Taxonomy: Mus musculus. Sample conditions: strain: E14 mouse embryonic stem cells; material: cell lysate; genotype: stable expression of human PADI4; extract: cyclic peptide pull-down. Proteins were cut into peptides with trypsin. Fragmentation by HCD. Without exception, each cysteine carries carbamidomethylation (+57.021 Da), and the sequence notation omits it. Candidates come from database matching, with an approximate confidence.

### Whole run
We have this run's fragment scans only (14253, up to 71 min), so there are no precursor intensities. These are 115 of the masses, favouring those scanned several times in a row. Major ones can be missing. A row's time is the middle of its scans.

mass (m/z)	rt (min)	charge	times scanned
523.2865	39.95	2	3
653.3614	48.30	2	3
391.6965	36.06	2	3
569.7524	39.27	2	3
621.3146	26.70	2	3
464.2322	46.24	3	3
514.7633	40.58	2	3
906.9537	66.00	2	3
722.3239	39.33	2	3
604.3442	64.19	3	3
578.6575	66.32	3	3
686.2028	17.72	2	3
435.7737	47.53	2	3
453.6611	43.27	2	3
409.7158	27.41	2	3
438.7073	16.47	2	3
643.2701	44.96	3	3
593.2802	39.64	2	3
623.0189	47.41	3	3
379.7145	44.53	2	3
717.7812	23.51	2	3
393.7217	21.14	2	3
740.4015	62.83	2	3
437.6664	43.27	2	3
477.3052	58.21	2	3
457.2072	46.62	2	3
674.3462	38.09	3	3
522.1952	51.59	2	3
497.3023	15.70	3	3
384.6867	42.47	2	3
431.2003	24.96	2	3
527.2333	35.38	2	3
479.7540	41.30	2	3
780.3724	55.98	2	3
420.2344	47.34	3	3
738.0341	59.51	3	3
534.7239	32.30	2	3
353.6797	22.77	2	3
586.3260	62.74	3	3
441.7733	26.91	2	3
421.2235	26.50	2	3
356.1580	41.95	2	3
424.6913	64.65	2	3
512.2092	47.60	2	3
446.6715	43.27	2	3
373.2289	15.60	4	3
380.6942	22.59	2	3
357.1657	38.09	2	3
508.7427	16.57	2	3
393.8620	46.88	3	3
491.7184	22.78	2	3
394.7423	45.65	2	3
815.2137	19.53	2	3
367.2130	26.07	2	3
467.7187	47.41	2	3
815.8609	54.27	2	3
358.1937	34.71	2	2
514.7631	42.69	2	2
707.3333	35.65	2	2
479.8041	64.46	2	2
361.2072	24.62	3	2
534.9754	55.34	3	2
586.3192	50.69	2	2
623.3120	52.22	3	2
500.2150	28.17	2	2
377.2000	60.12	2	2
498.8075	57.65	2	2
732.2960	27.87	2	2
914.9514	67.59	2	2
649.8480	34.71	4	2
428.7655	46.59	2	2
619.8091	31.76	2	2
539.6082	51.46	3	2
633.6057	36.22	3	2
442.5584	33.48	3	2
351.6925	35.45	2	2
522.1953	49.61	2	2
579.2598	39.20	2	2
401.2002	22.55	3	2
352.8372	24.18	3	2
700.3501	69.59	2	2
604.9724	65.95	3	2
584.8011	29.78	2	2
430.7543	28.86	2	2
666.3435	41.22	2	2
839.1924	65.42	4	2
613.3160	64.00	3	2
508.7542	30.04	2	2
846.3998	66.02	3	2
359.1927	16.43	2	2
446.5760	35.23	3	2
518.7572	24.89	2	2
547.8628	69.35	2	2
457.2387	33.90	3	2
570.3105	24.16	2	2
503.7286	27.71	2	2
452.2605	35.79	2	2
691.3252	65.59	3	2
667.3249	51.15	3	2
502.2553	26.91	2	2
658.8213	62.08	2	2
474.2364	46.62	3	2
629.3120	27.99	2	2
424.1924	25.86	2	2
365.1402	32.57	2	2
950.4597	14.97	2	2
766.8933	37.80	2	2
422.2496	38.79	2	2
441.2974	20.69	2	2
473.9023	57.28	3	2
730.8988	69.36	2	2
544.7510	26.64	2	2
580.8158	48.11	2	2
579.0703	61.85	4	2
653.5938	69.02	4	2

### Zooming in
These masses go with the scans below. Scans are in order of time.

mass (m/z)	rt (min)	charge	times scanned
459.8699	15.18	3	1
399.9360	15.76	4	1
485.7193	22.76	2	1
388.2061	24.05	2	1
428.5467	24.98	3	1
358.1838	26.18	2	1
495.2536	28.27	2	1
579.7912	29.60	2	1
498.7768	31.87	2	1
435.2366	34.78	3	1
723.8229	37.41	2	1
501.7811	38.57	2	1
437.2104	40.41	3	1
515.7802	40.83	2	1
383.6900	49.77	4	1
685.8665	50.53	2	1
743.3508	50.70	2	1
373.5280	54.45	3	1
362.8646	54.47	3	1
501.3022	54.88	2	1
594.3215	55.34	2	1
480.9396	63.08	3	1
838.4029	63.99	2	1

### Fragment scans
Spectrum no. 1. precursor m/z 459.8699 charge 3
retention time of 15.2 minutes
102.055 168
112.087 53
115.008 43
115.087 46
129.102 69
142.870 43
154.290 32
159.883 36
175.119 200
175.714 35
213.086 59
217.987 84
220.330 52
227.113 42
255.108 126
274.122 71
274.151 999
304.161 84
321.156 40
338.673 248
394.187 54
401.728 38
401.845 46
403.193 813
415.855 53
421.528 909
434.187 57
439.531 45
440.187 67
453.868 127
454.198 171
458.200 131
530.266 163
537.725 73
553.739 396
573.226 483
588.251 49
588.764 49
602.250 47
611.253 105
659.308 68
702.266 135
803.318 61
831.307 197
Peak identities: E immonium (102.06), R-NH3 immonium (112.09), y1+ (175.12), b2-NH3+ (255.11), y4++ (274.15), y2+ (304.16), y5++ (338.67), y6-H2O++ (394.19), y6++ (403.19), y10+++ (421.53), b4-H2O+ (440.19), precursor-H2O+++ (453.87), precursor-NH3+++ (454.20), b4+ (458.20), y4-NH3+ (530.27), b9++ (537.73), y9++ (553.74), b5+ (573.23), b10++ (602.25), y5-NH3+ (659.31), b6+ (702.27), a7+ (803.32), b7+ (831.31)
Proposed peptide: DRGEDEESRER
How sure: very high, 99%
Could also be: n/a

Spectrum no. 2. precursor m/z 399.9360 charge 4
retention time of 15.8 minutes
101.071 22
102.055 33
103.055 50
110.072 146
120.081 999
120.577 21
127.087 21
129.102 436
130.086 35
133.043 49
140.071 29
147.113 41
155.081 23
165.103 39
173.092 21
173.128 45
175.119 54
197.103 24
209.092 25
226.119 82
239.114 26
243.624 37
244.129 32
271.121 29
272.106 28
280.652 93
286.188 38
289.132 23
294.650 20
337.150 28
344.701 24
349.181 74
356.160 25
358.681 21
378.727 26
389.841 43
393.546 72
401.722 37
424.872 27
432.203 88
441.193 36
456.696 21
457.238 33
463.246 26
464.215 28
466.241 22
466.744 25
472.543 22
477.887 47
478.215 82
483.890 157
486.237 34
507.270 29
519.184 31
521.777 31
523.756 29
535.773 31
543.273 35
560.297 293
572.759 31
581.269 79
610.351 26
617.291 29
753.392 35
Peak identities: E immonium (102.06), F immonium (120.08), y1-H2O+ (129.10), y1-NH3+ (130.09), C(cam) immonium (133.04), y1+ (147.11), int. KD (244.13), y4++ (280.65), y2-NH3+ (286.19), int. CK (289.13), y5++ (344.70), y6++ (401.72), y7-H2O++ (457.24), y3+ (463.25), y7++ (466.24), y7++ isotope (466.74), y11+++ (483.89), int. CKDD (519.18), y8++ (523.76), y4-NH3+ (543.27), y4+ (560.30), y9-NH3++ (572.76), y9++ (581.27)
Proposed peptide: FCKDDENKPCRK
How sure: very high, 99%
Could also be: n/a

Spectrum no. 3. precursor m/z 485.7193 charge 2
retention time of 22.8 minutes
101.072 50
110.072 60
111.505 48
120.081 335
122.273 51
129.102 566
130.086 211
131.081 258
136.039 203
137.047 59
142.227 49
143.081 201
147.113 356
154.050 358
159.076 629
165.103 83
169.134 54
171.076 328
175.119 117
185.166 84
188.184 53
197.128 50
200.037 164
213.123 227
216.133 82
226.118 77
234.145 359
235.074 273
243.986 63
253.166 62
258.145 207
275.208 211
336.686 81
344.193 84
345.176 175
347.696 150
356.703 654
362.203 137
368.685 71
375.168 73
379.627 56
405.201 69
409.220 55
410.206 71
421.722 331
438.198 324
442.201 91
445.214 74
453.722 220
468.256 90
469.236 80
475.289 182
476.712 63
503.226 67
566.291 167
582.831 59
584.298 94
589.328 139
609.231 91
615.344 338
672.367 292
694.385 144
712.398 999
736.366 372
Peak identities: Q immonium (101.07), y1-H2O+ (129.10), y1-NH3+ (130.09), y1+ (147.11), b2-CH4SO+ (171.08), y2-H2O+ (216.13), y2+ (234.15), b2+ (235.07), y6-CH4SO++ (336.69), y3-H2O+ (344.19), y3-NH3+ (345.18), y3+ (362.20), y6++ (368.69), int. M(ox)NL (375.17), y7-CH4SO++ (410.21), y7++ (442.20), precursor-CH4SO++ (453.72), y4+ (475.29), precursor-H2O++ (476.71), int. M(ox)NLQ (503.23), y5+ (589.33), b5+ (609.23), y6-CH4SO+ (672.37), y6+ (736.37)
Proposed peptide: SM(ox)M(ox)NLQSK
How sure: very high, 99%
Could also be: n/a

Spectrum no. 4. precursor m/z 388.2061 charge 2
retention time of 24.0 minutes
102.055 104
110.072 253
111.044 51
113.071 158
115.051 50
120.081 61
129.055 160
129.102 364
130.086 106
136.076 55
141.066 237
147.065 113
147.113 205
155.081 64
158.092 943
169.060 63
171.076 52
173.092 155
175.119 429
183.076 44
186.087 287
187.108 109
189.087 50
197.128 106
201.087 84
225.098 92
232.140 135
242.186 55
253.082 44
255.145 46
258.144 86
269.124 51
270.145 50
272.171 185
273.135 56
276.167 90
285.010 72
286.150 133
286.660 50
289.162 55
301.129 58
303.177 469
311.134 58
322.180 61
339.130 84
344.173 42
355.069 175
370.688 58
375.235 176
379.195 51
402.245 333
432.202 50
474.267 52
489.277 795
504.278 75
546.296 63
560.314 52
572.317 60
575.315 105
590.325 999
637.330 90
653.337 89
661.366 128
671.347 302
Peak identities: int. AT-H2O (155.08), a2+ (158.09), b2-NH3+ (169.06), int. TS-H2O (171.08), int. AT (173.09), y1+ (175.12), b2+ (186.09), int. SV (187.11), int. TS (189.09), y2+ (232.14), int. SVA (258.14), b3-H2O+ (269.12), y3-NH3+ (286.15), y6-H2O++ (286.66), y3+ (303.18), y7-H2O++ (322.18), y4+ (402.25), y5+ (489.28), y6-H2O+ (572.32), y6+ (590.33), y7+ (661.37)
Proposed peptide: NATSVAGR
How sure: very high, 99%
Could also be: n/a

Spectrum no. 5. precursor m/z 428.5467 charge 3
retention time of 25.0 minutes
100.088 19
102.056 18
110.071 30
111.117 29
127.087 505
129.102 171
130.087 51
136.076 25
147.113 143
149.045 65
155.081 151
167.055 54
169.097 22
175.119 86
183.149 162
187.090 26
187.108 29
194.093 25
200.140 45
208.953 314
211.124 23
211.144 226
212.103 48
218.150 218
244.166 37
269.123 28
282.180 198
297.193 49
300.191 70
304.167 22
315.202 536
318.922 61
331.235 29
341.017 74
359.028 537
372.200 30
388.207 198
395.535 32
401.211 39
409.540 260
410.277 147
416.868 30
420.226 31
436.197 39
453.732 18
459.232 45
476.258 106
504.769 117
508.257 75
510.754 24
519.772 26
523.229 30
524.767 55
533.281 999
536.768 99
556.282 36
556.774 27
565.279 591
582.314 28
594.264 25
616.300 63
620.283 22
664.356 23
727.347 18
Peak identities: a2+ (127.09), b2+ (155.08), y1+ (175.12), b3-H2O+ (194.09), b3+ (212.10), b4+ (269.12), b7++ (304.17), b9-H2O++ (372.20), y13+++ (409.54), y4+ (436.20), y5-CH4SO+ (459.23), y10-CH4SO++ (476.26), y11-CH4SO++ (504.77), y10++ (508.26), y5+ (523.23), b6-NH3+ (533.28), y11++ (536.77), y12-H2O++ (556.28), y12-NH3++ (556.77), y12++ (565.28), y6+ (620.28), b8+ (664.36)
Proposed peptide: GPGGPR(me2)GGPSGGM(ox)R
How sure: high, 85%
Could also be: something unlisted, very low, 15%

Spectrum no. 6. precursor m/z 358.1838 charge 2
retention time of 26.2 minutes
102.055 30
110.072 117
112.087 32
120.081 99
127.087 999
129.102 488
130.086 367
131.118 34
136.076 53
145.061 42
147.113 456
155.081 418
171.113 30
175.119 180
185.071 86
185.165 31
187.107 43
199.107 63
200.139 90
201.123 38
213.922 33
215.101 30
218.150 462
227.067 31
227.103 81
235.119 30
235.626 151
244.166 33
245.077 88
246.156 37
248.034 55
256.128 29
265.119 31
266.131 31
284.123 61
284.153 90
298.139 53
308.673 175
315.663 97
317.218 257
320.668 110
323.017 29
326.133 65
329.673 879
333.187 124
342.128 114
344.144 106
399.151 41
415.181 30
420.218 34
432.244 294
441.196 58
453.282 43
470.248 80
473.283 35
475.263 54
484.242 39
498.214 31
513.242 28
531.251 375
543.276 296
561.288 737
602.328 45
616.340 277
Peak identities: E immonium (102.06), a2+ (127.09), y1-H2O+ (129.10), y1-NH3+ (130.09), y1+ (147.11), b2+ (155.08), int. VA (171.11), int. DV-CO (187.11), int. PE-CO (199.11), y2-H2O+ (200.14), y2-NH3+ (201.12), int. DV (215.10), y2+ (218.15), int. ED-H2O (227.07), int. PE (227.10), int. ED (245.08), a3+ (256.13), b3+ (284.12), y3+ (317.22), y6-H2O++ (320.67), int. EDV-H2O (326.13), y6++ (329.67), int. PED (342.13), int. EDV (344.14), b4+ (399.15), int. EDVA (415.18), y4+ (432.24), int. PEDV (441.20), b5+ (498.21), y5-H2O+ (543.28), y5+ (561.29)
Proposed peptide: GPEDVAK
How sure: very high, 99%
Could also be: n/a

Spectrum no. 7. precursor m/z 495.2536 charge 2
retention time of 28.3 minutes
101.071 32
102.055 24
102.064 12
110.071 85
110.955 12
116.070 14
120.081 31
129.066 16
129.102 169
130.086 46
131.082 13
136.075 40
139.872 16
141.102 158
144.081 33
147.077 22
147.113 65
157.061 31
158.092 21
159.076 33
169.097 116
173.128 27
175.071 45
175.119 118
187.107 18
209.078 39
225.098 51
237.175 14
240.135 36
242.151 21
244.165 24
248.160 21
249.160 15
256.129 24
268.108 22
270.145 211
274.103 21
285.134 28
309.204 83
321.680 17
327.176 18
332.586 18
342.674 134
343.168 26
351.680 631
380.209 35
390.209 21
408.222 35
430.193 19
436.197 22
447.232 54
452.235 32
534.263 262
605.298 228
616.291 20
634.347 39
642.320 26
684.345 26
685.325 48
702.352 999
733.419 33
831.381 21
Peak identities: Q immonium (101.07), int. AS-CO (131.08), int. PA-CO (141.10), a2+ (147.08), b2-H2O+ (157.06), y1-NH3+ (158.09), int. AS (159.08), int. PA (169.10), b2+ (175.07), y1+ (175.12), int. PAS (256.13), b3-H2O+ (270.15), y7-H2O++ (342.67), y7-NH3++ (343.17), y7++ (351.68), y3+ (390.21), y8++ (408.22), y4+ (447.23), y5+ (534.26), y6+ (605.30), y7-H2O+ (684.35), y7-NH3+ (685.33), y7+ (702.35)
Proposed peptide: SSIPASGSQR
How sure: very high, 99%
Could also be: n/a

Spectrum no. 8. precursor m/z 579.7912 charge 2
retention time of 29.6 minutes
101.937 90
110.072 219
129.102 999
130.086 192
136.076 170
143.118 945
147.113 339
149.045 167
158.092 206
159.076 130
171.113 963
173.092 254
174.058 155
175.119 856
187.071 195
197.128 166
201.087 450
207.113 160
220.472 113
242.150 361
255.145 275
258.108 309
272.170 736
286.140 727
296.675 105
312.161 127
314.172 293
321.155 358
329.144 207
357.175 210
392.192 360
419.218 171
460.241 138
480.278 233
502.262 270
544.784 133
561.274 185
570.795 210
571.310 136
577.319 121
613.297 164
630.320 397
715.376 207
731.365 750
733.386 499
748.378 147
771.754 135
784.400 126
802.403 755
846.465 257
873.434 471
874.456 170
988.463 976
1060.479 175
Peak identities: a2+ (143.12), y1-NH3+ (158.09), int. AD-CO (159.08), b2+ (171.11), int. AT (173.09), y1+ (175.12), int. AD (187.07), y2-NH3+ (255.15), int. ADA (258.11), y2+ (272.17), b3+ (286.14), int. ADAA (329.14), b4+ (357.18), y4+ (502.26), y5-NH3+ (613.30), y5+ (630.32), y6+ (731.37), y7-H2O+ (784.40), y7+ (802.40), y8+ (873.43), y9+ (988.46)
Proposed peptide: VADAATQTEPR
How sure: very high, 99%
Could also be: n/a

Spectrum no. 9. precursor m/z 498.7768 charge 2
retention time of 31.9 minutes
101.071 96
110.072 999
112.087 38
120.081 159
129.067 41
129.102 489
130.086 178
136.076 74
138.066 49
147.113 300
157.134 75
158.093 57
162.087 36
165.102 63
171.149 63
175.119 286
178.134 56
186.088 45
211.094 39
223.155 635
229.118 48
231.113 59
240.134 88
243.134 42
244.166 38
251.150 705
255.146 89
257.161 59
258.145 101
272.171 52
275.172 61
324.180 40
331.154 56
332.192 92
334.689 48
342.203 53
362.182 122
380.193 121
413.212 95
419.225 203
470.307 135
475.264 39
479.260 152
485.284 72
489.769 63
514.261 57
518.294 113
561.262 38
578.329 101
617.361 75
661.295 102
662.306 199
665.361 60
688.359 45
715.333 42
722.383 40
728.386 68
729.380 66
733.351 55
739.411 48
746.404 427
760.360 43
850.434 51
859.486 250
Peak identities: Q immonium (101.07), H immonium (110.07), y1-H2O+ (129.10), y1-NH3+ (130.09), y1+ (147.11), int. GQ-CO (158.09), int. GQ (186.09), a2+ (223.16), int. EV (229.12), b4++ (240.13), int. LE (243.13), b2+ (251.15), y2-H2O+ (257.16), y2-NH3+ (258.15), y2+ (275.17), b6-H2O++ (324.18), y3+ (332.19), int. LEV (342.20), b3-H2O+ (362.18), b3+ (380.19), y4+ (419.23), b4+ (479.26), precursor-H2O++ (489.77), y5+ (518.29), b5+ (578.33), y6+ (617.36), b6+ (665.36), b7+ (722.38), y7-H2O+ (728.39), y7-NH3+ (729.38), y7+ (746.40), b8+ (850.43), y8+ (859.49)
Proposed peptide: HLEVVSGQK
How sure: very high, 99%
Could also be: n/a

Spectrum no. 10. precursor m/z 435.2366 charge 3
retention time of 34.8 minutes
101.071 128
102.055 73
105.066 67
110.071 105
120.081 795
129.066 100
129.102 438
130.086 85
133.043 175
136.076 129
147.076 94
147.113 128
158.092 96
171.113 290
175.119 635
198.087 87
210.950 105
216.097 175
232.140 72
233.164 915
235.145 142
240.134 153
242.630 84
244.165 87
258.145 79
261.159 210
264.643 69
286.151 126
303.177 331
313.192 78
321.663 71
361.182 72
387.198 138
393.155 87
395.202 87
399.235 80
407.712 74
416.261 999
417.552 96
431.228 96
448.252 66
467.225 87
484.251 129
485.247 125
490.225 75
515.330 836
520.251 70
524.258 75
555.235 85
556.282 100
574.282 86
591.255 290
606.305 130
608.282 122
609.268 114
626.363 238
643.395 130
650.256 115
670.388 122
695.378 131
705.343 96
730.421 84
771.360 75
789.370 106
Peak identities: Q immonium (101.07), a1+ (102.06), y1-NH3+ (158.09), y1+ (175.12), b2-H2O+ (240.13), b2+ (258.15), y2-NH3+ (286.15), y2+ (303.18), y3-NH3+ (399.24), y3+ (416.26), y4+ (515.33), b6+ (574.28), y5-NH3+ (626.36), y6+ (730.42), b8-H2O+ (771.36), b8+ (789.37)
Proposed peptide: EKGSTASQVLQR
How sure: very high, 98%
Could also be: n/a

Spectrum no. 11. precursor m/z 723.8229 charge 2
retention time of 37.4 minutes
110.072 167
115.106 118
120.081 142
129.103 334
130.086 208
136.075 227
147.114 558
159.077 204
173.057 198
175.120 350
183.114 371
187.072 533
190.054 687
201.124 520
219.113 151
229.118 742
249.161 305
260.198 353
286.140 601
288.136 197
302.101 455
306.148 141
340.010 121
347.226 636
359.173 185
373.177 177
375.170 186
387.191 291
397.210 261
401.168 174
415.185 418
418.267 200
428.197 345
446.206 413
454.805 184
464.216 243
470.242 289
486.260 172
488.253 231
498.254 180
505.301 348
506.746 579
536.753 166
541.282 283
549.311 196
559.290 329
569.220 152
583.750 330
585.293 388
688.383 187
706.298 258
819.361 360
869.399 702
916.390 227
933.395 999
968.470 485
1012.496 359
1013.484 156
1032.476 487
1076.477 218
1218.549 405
Peak identities: y1-H2O+ (129.10), y1-NH3+ (130.09), Y immonium (136.08), y1+ (147.11), a2+ (201.12), b2+ (229.12), b3+ (286.14), int. DGE (302.10), a4+ (387.19), y3+ (397.21), y7-H2O++ (401.17), b4+ (415.19), y4+ (498.25), y5+ (585.29), y7+ (819.36), y8-CH4SO+ (869.40), y8-NH3+ (916.39), y8+ (933.40), y9-CH4SO+ (968.47), y9+ (1032.48), y11+ (1218.55)
Proposed peptide: LDGEVNSM(ox)STSYK
How sure: very high, 99%
Could also be: n/a

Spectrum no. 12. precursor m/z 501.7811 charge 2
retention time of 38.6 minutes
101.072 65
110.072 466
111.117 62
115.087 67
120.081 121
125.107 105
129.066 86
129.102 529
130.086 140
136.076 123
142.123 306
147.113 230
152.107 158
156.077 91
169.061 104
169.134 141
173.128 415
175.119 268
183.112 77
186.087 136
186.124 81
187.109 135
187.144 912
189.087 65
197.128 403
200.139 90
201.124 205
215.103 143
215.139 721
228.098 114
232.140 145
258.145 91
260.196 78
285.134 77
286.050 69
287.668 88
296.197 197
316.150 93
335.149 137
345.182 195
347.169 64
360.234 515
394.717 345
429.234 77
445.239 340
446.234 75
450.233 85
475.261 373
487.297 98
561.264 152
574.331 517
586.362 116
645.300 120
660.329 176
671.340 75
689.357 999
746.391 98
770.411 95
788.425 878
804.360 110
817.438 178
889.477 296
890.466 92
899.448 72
Peak identities: y1-H2O+ (129.10), y1-NH3+ (130.09), y1+ (147.11), int. TV-CO (173.13), int. TV-H2O (183.11), int. VD-CO (187.11), a2+ (187.14), b2-H2O+ (197.13), int. TV (201.12), int. VD (215.10), b2+ (215.14), y5++ (287.67), b3-H2O+ (296.20), int. TVD (316.15), y6++ (345.18), y3+ (360.23), y7++ (394.72), b4+ (429.23), y8++ (445.24), y4+ (475.26), y5+ (574.33), y6-H2O+ (671.34), y6+ (689.36), y7-H2O+ (770.41), y7+ (788.43), y8+ (889.48)
Proposed peptide: LTVDVDGRK
How sure: very high, 99%
Could also be: n/a

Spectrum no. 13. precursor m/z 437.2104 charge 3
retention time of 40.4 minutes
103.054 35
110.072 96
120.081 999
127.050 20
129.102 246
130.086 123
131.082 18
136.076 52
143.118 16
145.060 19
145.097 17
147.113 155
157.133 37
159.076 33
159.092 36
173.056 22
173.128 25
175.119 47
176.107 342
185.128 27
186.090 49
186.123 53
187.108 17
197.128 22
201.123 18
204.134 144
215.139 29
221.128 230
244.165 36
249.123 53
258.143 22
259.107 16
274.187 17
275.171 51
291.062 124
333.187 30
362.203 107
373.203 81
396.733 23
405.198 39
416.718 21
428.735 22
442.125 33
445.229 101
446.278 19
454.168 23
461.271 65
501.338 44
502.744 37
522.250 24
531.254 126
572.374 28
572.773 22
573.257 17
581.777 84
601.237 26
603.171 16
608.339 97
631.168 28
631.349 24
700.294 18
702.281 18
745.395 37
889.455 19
Peak identities: H immonium (110.07), F immonium (120.08), int. GS-H2O (127.05), y1-H2O+ (129.10), y1-NH3+ (130.09), int. TG-CO (131.08), int. GS (145.06), y1+ (147.11), int. TG (159.08), int. GD (173.06), y2-H2O+ (186.12), y2-NH3+ (187.11), y2+ (204.13), a2+ (221.13), b2+ (249.12), y3-NH3+ (258.14), y3+ (275.17), y4+ (362.20), y7++ (373.20), y8++ (416.72), y9++ (445.23), y5+ (461.27), y10++ (502.74), y11-H2O++ (522.25), y11++ (531.25), y12-H2O++ (572.77), b12-H2O++ (573.26), y12++ (581.78), y6+ (608.34), b7+ (702.28), y7+ (745.40), y9+ (889.46)
Proposed peptide: FTGDGSHFVSAGK
How sure: very high, 99%
Could also be: n/a

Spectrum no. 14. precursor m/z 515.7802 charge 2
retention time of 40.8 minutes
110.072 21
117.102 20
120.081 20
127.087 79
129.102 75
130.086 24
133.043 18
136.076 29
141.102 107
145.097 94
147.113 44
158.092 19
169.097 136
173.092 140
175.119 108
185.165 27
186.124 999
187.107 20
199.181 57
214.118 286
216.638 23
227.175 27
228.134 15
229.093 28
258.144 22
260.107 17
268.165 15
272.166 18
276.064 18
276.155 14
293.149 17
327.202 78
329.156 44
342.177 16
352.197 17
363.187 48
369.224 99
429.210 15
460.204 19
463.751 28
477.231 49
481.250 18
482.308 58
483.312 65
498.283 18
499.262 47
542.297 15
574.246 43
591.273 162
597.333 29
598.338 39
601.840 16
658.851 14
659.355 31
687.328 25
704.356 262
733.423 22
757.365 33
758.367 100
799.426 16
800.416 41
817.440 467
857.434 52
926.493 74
Peak identities: y1-H2O+ (129.10), y1-NH3+ (130.09), y1+ (147.11), a2+ (186.12), int. LL-CO (199.18), b2+ (214.12), int. LL (227.18), int. LN (228.13), int. NN (229.09), y2-H2O+ (258.14), y2+ (276.16), b3+ (327.20), int. LNN (342.18), y3+ (363.19), int. LNNS (429.21), y4-NH3+ (460.20), y4+ (477.23), y5-NH3+ (574.25), y5+ (591.27), y6-NH3+ (687.33), y6+ (704.36), y7-H2O+ (799.43), y7-NH3+ (800.42), y7+ (817.44)
Proposed peptide: NVLLNNSEK
How sure: very high, 99%
Could also be: n/a
Probably co-isolated: TAVCDIPPR (2+, m/z 514.76): b2+ (173.09), y1+ (175.12), y3+ (369.22), y4+ (482.31), y5+ (597.33), y6+ (757.37)

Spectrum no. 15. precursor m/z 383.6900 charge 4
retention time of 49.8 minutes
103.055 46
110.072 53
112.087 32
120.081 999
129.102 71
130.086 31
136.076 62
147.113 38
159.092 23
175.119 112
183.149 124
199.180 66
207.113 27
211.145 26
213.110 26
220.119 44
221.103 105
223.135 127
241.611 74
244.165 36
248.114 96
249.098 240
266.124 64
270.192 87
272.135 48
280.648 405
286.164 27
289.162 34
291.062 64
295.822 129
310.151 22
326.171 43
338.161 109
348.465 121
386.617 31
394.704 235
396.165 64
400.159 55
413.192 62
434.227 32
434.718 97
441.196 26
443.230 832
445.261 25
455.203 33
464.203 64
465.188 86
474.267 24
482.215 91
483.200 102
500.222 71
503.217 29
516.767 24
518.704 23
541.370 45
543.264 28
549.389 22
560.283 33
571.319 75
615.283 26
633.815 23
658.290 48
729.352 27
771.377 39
Peak identities: H immonium (110.07), R-NH3 immonium (112.09), F immonium (120.08), y1+ (175.12), int. PL-CO (183.15), int. PL (211.15), y3++ (223.14), b4-H2O++ (241.61), b2-H2O+ (248.11), b2-NH3+ (249.10), b2+ (266.12), y2-NH3+ (272.14), y4++ (280.65), y2+ (289.16), y7+++ (295.82), int. PLD (326.17), y5++ (338.16), y6++ (394.70), b3-NH3+ (396.17), b3+ (413.19), y7-H2O++ (434.23), y7-NH3++ (434.72), int. PLDD (441.20), y7++ (443.23), y3+ (445.26), b4-H2O+ (482.22), b4-NH3+ (483.20), b4+ (500.22), y8++ (516.77), y4-NH3+ (543.26), y10++ (633.82), y5-NH3+ (658.29), y6-NH3+ (771.38)
Proposed peptide: QHFSFPLDDRNR
How sure: very high, 99%
Could also be: n/a

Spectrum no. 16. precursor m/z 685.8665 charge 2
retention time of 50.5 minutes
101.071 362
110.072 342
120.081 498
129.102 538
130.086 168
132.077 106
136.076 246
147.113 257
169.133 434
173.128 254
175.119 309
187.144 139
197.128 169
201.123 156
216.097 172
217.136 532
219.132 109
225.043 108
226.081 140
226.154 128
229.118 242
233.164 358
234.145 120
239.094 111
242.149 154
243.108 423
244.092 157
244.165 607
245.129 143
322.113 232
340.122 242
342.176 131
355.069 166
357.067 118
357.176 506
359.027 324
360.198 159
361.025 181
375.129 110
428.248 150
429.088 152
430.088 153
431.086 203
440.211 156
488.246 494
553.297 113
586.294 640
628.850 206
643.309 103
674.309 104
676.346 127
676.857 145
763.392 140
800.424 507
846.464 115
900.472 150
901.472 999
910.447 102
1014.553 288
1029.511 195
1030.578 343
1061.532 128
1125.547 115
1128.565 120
Peak identities: Q immonium (101.07), y1+ (175.12), a2+ (201.12), b2+ (229.12), b3+ (357.18), y4+ (360.20), b5-H2O+ (553.30), y6+ (586.29), precursor-H2O++ (676.86), y8+ (800.42), y9+ (901.47), y10+ (1014.55)
Proposed peptide: LDQLTITPEAGGR
How sure: very high, 99%
Could also be: n/a

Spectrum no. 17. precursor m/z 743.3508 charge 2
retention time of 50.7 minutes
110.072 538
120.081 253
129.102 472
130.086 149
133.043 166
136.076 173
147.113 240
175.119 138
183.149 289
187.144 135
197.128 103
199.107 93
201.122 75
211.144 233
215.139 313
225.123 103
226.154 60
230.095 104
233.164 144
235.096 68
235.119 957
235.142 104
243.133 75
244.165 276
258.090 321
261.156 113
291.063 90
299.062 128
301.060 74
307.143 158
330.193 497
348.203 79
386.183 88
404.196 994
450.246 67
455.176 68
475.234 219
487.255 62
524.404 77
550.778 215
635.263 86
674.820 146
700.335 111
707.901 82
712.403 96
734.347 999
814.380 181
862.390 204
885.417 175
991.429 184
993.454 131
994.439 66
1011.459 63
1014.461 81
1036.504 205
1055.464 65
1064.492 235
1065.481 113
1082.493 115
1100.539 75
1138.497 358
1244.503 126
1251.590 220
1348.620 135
Peak identities: H immonium (110.07), F immonium (120.08), y1-H2O+ (129.10), y1-NH3+ (130.09), C(cam) immonium (133.04), y1+ (147.11), int. PL-CO (183.15), int. PL (211.14), int. PC-CO (230.10), b2+ (235.12), int. PC (258.09), y2+ (307.14), b3-H2O+ (330.19), b3+ (348.20), y3-H2O+ (386.18), y3+ (404.20), y4+ (475.23), int. PLFE (487.26), y5+ (635.26), y12++ (674.82), precursor-H2O++ (734.35), y8+ (862.39), y9+ (991.43), b9-H2O+ (993.45), b9+ (1011.46), b10-H2O+ (1064.49), b10+ (1082.49), y10+ (1138.50), y11+ (1251.59), y12+ (1348.62)
Proposed peptide: HPLFEGGLCAPCK
How sure: very high, 99%
Could also be: n/a
Probably co-isolated: EIDDEANSYFQR (2+, m/z 743.82): y1+ (175.12), b2+ (243.13), y3+ (450.25), y5+ (700.34), y6+ (814.38), y7+ (885.42), y8+ (1014.46)

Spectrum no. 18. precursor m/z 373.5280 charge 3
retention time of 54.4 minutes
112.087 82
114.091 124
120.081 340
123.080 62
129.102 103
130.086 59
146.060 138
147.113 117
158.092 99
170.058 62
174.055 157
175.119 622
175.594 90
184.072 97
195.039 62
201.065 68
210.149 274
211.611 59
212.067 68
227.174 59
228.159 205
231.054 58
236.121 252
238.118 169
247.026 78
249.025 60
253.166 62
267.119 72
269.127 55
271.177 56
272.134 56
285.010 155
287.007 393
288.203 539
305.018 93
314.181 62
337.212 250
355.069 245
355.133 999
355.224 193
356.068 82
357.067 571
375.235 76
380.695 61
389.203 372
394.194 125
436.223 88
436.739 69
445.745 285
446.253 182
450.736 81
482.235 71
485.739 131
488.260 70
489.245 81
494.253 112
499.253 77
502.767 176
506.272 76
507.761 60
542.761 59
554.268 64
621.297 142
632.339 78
Peak identities: R-NH3 immonium (112.09), y1-NH3+ (158.09), y1+ (175.12), b2-NH3+ (212.07), y2-NH3+ (271.18), y2+ (288.20), a3+ (314.18), y5++ (389.20), y6-H2O++ (436.74), y6++ (445.75), y3-H2O+ (488.26), y3-NH3+ (489.25), y7-NH3++ (494.25), y7++ (502.77), y3+ (506.27), y4+ (621.30)
Proposed peptide: NNLRDW(diox)LR
How sure: high, 90%
Could also be: n/a

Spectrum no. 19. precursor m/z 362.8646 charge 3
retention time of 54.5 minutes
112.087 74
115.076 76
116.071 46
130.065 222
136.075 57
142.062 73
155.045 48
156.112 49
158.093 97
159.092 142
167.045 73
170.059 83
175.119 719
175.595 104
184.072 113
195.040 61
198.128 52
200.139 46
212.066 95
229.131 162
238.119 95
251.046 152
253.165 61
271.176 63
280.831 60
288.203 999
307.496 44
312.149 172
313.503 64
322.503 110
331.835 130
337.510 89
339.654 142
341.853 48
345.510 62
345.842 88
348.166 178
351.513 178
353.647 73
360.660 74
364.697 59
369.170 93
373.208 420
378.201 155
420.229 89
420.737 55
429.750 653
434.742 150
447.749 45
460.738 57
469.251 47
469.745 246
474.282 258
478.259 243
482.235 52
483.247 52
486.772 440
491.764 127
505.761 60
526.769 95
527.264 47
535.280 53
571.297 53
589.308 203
Relative to scan 18, this peptide measures about 31.99 Da lighter. The peaks in common include that scan's y1+ and y2+. Shifted by that mass, divided by the ion's charge: scan 18's y3+ to 474.28, y4+ to 589.31, y5++ to 373.21, y6++ to 429.75, y7++ to 486.77.
Peak identities: R-NH3 immonium (112.09), y1-NH3+ (158.09), W immonium (159.09), y1+ (175.12), b2-NH3+ (212.07), y3-NH3++ (229.13), y2-NH3+ (271.18), y2+ (288.20), y5-NH3++ (364.70), y5++ (373.21), y6++ (429.75), y3+ (474.28), y7-NH3++ (478.26), y7++ (486.77), y4-H2O+ (571.30), y4+ (589.31)
Proposed peptide: NNLRDWLR
How sure: very high, 99%
Could also be: n/a

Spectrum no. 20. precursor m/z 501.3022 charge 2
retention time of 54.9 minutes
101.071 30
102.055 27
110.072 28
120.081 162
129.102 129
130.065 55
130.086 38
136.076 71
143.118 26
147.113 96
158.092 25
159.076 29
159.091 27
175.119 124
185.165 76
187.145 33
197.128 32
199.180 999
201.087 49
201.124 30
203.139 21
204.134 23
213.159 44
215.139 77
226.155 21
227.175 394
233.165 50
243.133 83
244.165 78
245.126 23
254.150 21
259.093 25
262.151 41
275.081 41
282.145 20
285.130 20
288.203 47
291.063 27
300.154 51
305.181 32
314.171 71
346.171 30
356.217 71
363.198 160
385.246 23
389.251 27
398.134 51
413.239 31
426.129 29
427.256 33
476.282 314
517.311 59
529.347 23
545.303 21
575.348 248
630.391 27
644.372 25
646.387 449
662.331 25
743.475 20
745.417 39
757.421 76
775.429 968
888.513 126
Peak identities: E immonium (102.06), y1-NH3+ (158.09), y1+ (175.12), int. VL-CO (185.17), int. LT-CO (187.15), int. LT-H2O (197.13), a2+ (199.18), int. EA (201.09), int. VL (213.16), int. LT (215.14), b2+ (227.18), int. LE (243.13), y2-NH3+ (245.13), y2+ (262.15), int. EAV-H2O (282.15), int. EAV (300.15), int. LEA (314.17), y3-NH3+ (346.17), b3+ (356.22), y3+ (363.20), int. AVLT (385.25), int. LEAV (413.24), b4+ (427.26), y4+ (476.28), y5+ (575.35), y6+ (646.39), y7-H2O+ (757.42), y7+ (775.43), y8+ (888.51)
Proposed peptide: LLEAVLTSR
How sure: very high, 99%
Could also be: n/a

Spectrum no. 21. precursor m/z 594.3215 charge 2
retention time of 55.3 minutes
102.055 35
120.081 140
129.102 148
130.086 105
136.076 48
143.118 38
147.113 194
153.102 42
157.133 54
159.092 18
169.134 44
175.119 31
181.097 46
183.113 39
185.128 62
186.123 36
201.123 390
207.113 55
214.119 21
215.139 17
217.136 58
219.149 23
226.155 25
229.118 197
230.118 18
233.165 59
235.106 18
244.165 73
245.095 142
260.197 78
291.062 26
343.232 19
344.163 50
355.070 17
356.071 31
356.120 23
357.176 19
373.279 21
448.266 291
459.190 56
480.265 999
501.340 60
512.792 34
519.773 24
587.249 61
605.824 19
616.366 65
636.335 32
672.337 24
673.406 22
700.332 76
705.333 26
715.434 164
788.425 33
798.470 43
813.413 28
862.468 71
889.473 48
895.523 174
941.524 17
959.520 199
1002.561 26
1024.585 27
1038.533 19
Peak identities: E immonium (102.06), y1-H2O+ (129.10), y1-NH3+ (130.09), y1+ (147.11), a2+ (201.12), b2+ (229.12), int. PM(ox) (245.10), y2+ (260.20), int. PM(ox)V (344.16), int. DQL (357.18), y3+ (373.28), y8-CH4SO++ (448.27), int. PM(ox)VD (459.19), y8++ (480.27), y4+ (501.34), int. PM(ox)VDQ (587.25), y5+ (616.37), int. PM(ox)VDQL (700.33), y6+ (715.43), y7-CH4SO+ (798.47), y7+ (862.47), y8-CH4SO+ (895.52), y8+ (959.52)
Proposed peptide: VEPM(ox)VDQLLK
How sure: very high, 99%
Could also be: n/a
Probably co-isolated: IALTDNSLIAR (2+, m/z 593.84): y1+ (175.12), b2+ (185.13), y7+ (788.43), y8+ (889.47), b9+ (941.52), y9+ (1002.56)

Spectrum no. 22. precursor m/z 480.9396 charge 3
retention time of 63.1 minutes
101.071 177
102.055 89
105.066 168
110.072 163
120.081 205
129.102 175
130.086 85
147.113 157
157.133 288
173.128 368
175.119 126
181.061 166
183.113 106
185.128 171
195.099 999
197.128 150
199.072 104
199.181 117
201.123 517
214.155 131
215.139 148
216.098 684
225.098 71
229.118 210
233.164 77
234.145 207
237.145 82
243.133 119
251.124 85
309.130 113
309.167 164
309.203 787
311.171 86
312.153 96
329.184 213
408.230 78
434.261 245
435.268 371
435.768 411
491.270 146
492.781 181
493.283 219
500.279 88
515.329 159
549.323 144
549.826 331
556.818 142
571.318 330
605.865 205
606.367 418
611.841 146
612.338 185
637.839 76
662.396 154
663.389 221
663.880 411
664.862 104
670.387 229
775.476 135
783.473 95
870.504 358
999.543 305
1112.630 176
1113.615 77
Peak identities: Q immonium (101.07), E immonium (102.06), H immonium (110.07), y1-H2O+ (129.10), y1-NH3+ (130.09), y1+ (147.11), a2+ (173.13), b2-H2O+ (183.11), b2+ (201.12), y2+ (234.15), b3-H2O+ (311.17), b3-NH3+ (312.15), b3+ (329.18), y4+ (434.26), y9-H2O++ (491.27), y9++ (500.28), y10++ (556.82), y11-H2O++ (611.84), y11-NH3++ (612.34), y6+ (670.39), y7+ (783.47), y9+ (999.54), y10+ (1112.63)
Proposed peptide: ISQLESLVHSLSK
How sure: very high, 99%
Could also be: n/a

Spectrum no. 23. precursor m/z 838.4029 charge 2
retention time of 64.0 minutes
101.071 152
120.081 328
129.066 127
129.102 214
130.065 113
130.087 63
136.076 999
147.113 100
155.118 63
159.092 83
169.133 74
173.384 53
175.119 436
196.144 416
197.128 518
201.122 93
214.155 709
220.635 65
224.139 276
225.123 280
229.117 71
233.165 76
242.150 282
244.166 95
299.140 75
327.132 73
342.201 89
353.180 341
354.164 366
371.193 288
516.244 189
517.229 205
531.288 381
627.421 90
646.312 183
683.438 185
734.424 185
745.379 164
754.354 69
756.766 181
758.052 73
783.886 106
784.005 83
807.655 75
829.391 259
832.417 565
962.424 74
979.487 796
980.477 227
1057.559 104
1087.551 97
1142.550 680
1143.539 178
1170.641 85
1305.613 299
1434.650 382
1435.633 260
Peak identities: a1+ (101.07), F immonium (120.08), Y immonium (136.08), y1+ (175.12), a2+ (214.16), b2-H2O+ (224.14), b2-NH3+ (225.12), b2+ (242.15), int. YY-CO (299.14), int. YY (327.13), b3-H2O+ (353.18), b3-NH3+ (354.16), b3+ (371.19), b4-H2O+ (516.24), b4-NH3+ (517.23), y4+ (531.29), y5+ (646.31), y6+ (745.38), precursor-H2O++ (829.39), y7+ (832.42), y8+ (979.49), y9+ (1142.55), y10+ (1305.61), y11+ (1434.65)
Proposed peptide: QIEYYFSVDNLER
How sure: very high, 99%
Could also be: n/a

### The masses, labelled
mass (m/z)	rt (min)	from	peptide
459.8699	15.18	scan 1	DRGEDEESRER
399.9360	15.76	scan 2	FCKDDENKPCRK
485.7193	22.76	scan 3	SM(ox)M(ox)NLQSK
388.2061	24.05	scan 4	NATSVAGR
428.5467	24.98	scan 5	GPGGPR(me2)GGPSGGM(ox)R
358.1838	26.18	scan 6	GPEDVAK
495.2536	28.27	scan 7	SSIPASGSQR
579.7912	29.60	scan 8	VADAATQTEPR
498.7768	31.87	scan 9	HLEVVSGQK
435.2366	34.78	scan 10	EKGSTASQVLQR
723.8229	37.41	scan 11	LDGEVNSM(ox)STSYK
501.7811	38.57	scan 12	LTVDVDGRK
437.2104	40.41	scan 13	FTGDGSHFVSAGK
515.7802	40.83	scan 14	NVLLNNSEK
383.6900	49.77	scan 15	QHFSFPLDDRNR
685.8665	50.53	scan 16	LDQLTITPEAGGR
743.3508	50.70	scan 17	HPLFEGGLCAPCK
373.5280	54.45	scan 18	NNLRDW(diox)LR
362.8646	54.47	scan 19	NNLRDWLR
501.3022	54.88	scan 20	LLEAVLTSR
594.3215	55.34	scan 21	VEPM(ox)VDQLLK
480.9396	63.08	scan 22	ISQLESLVHSLSK
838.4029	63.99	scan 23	QIEYYFSVDNLER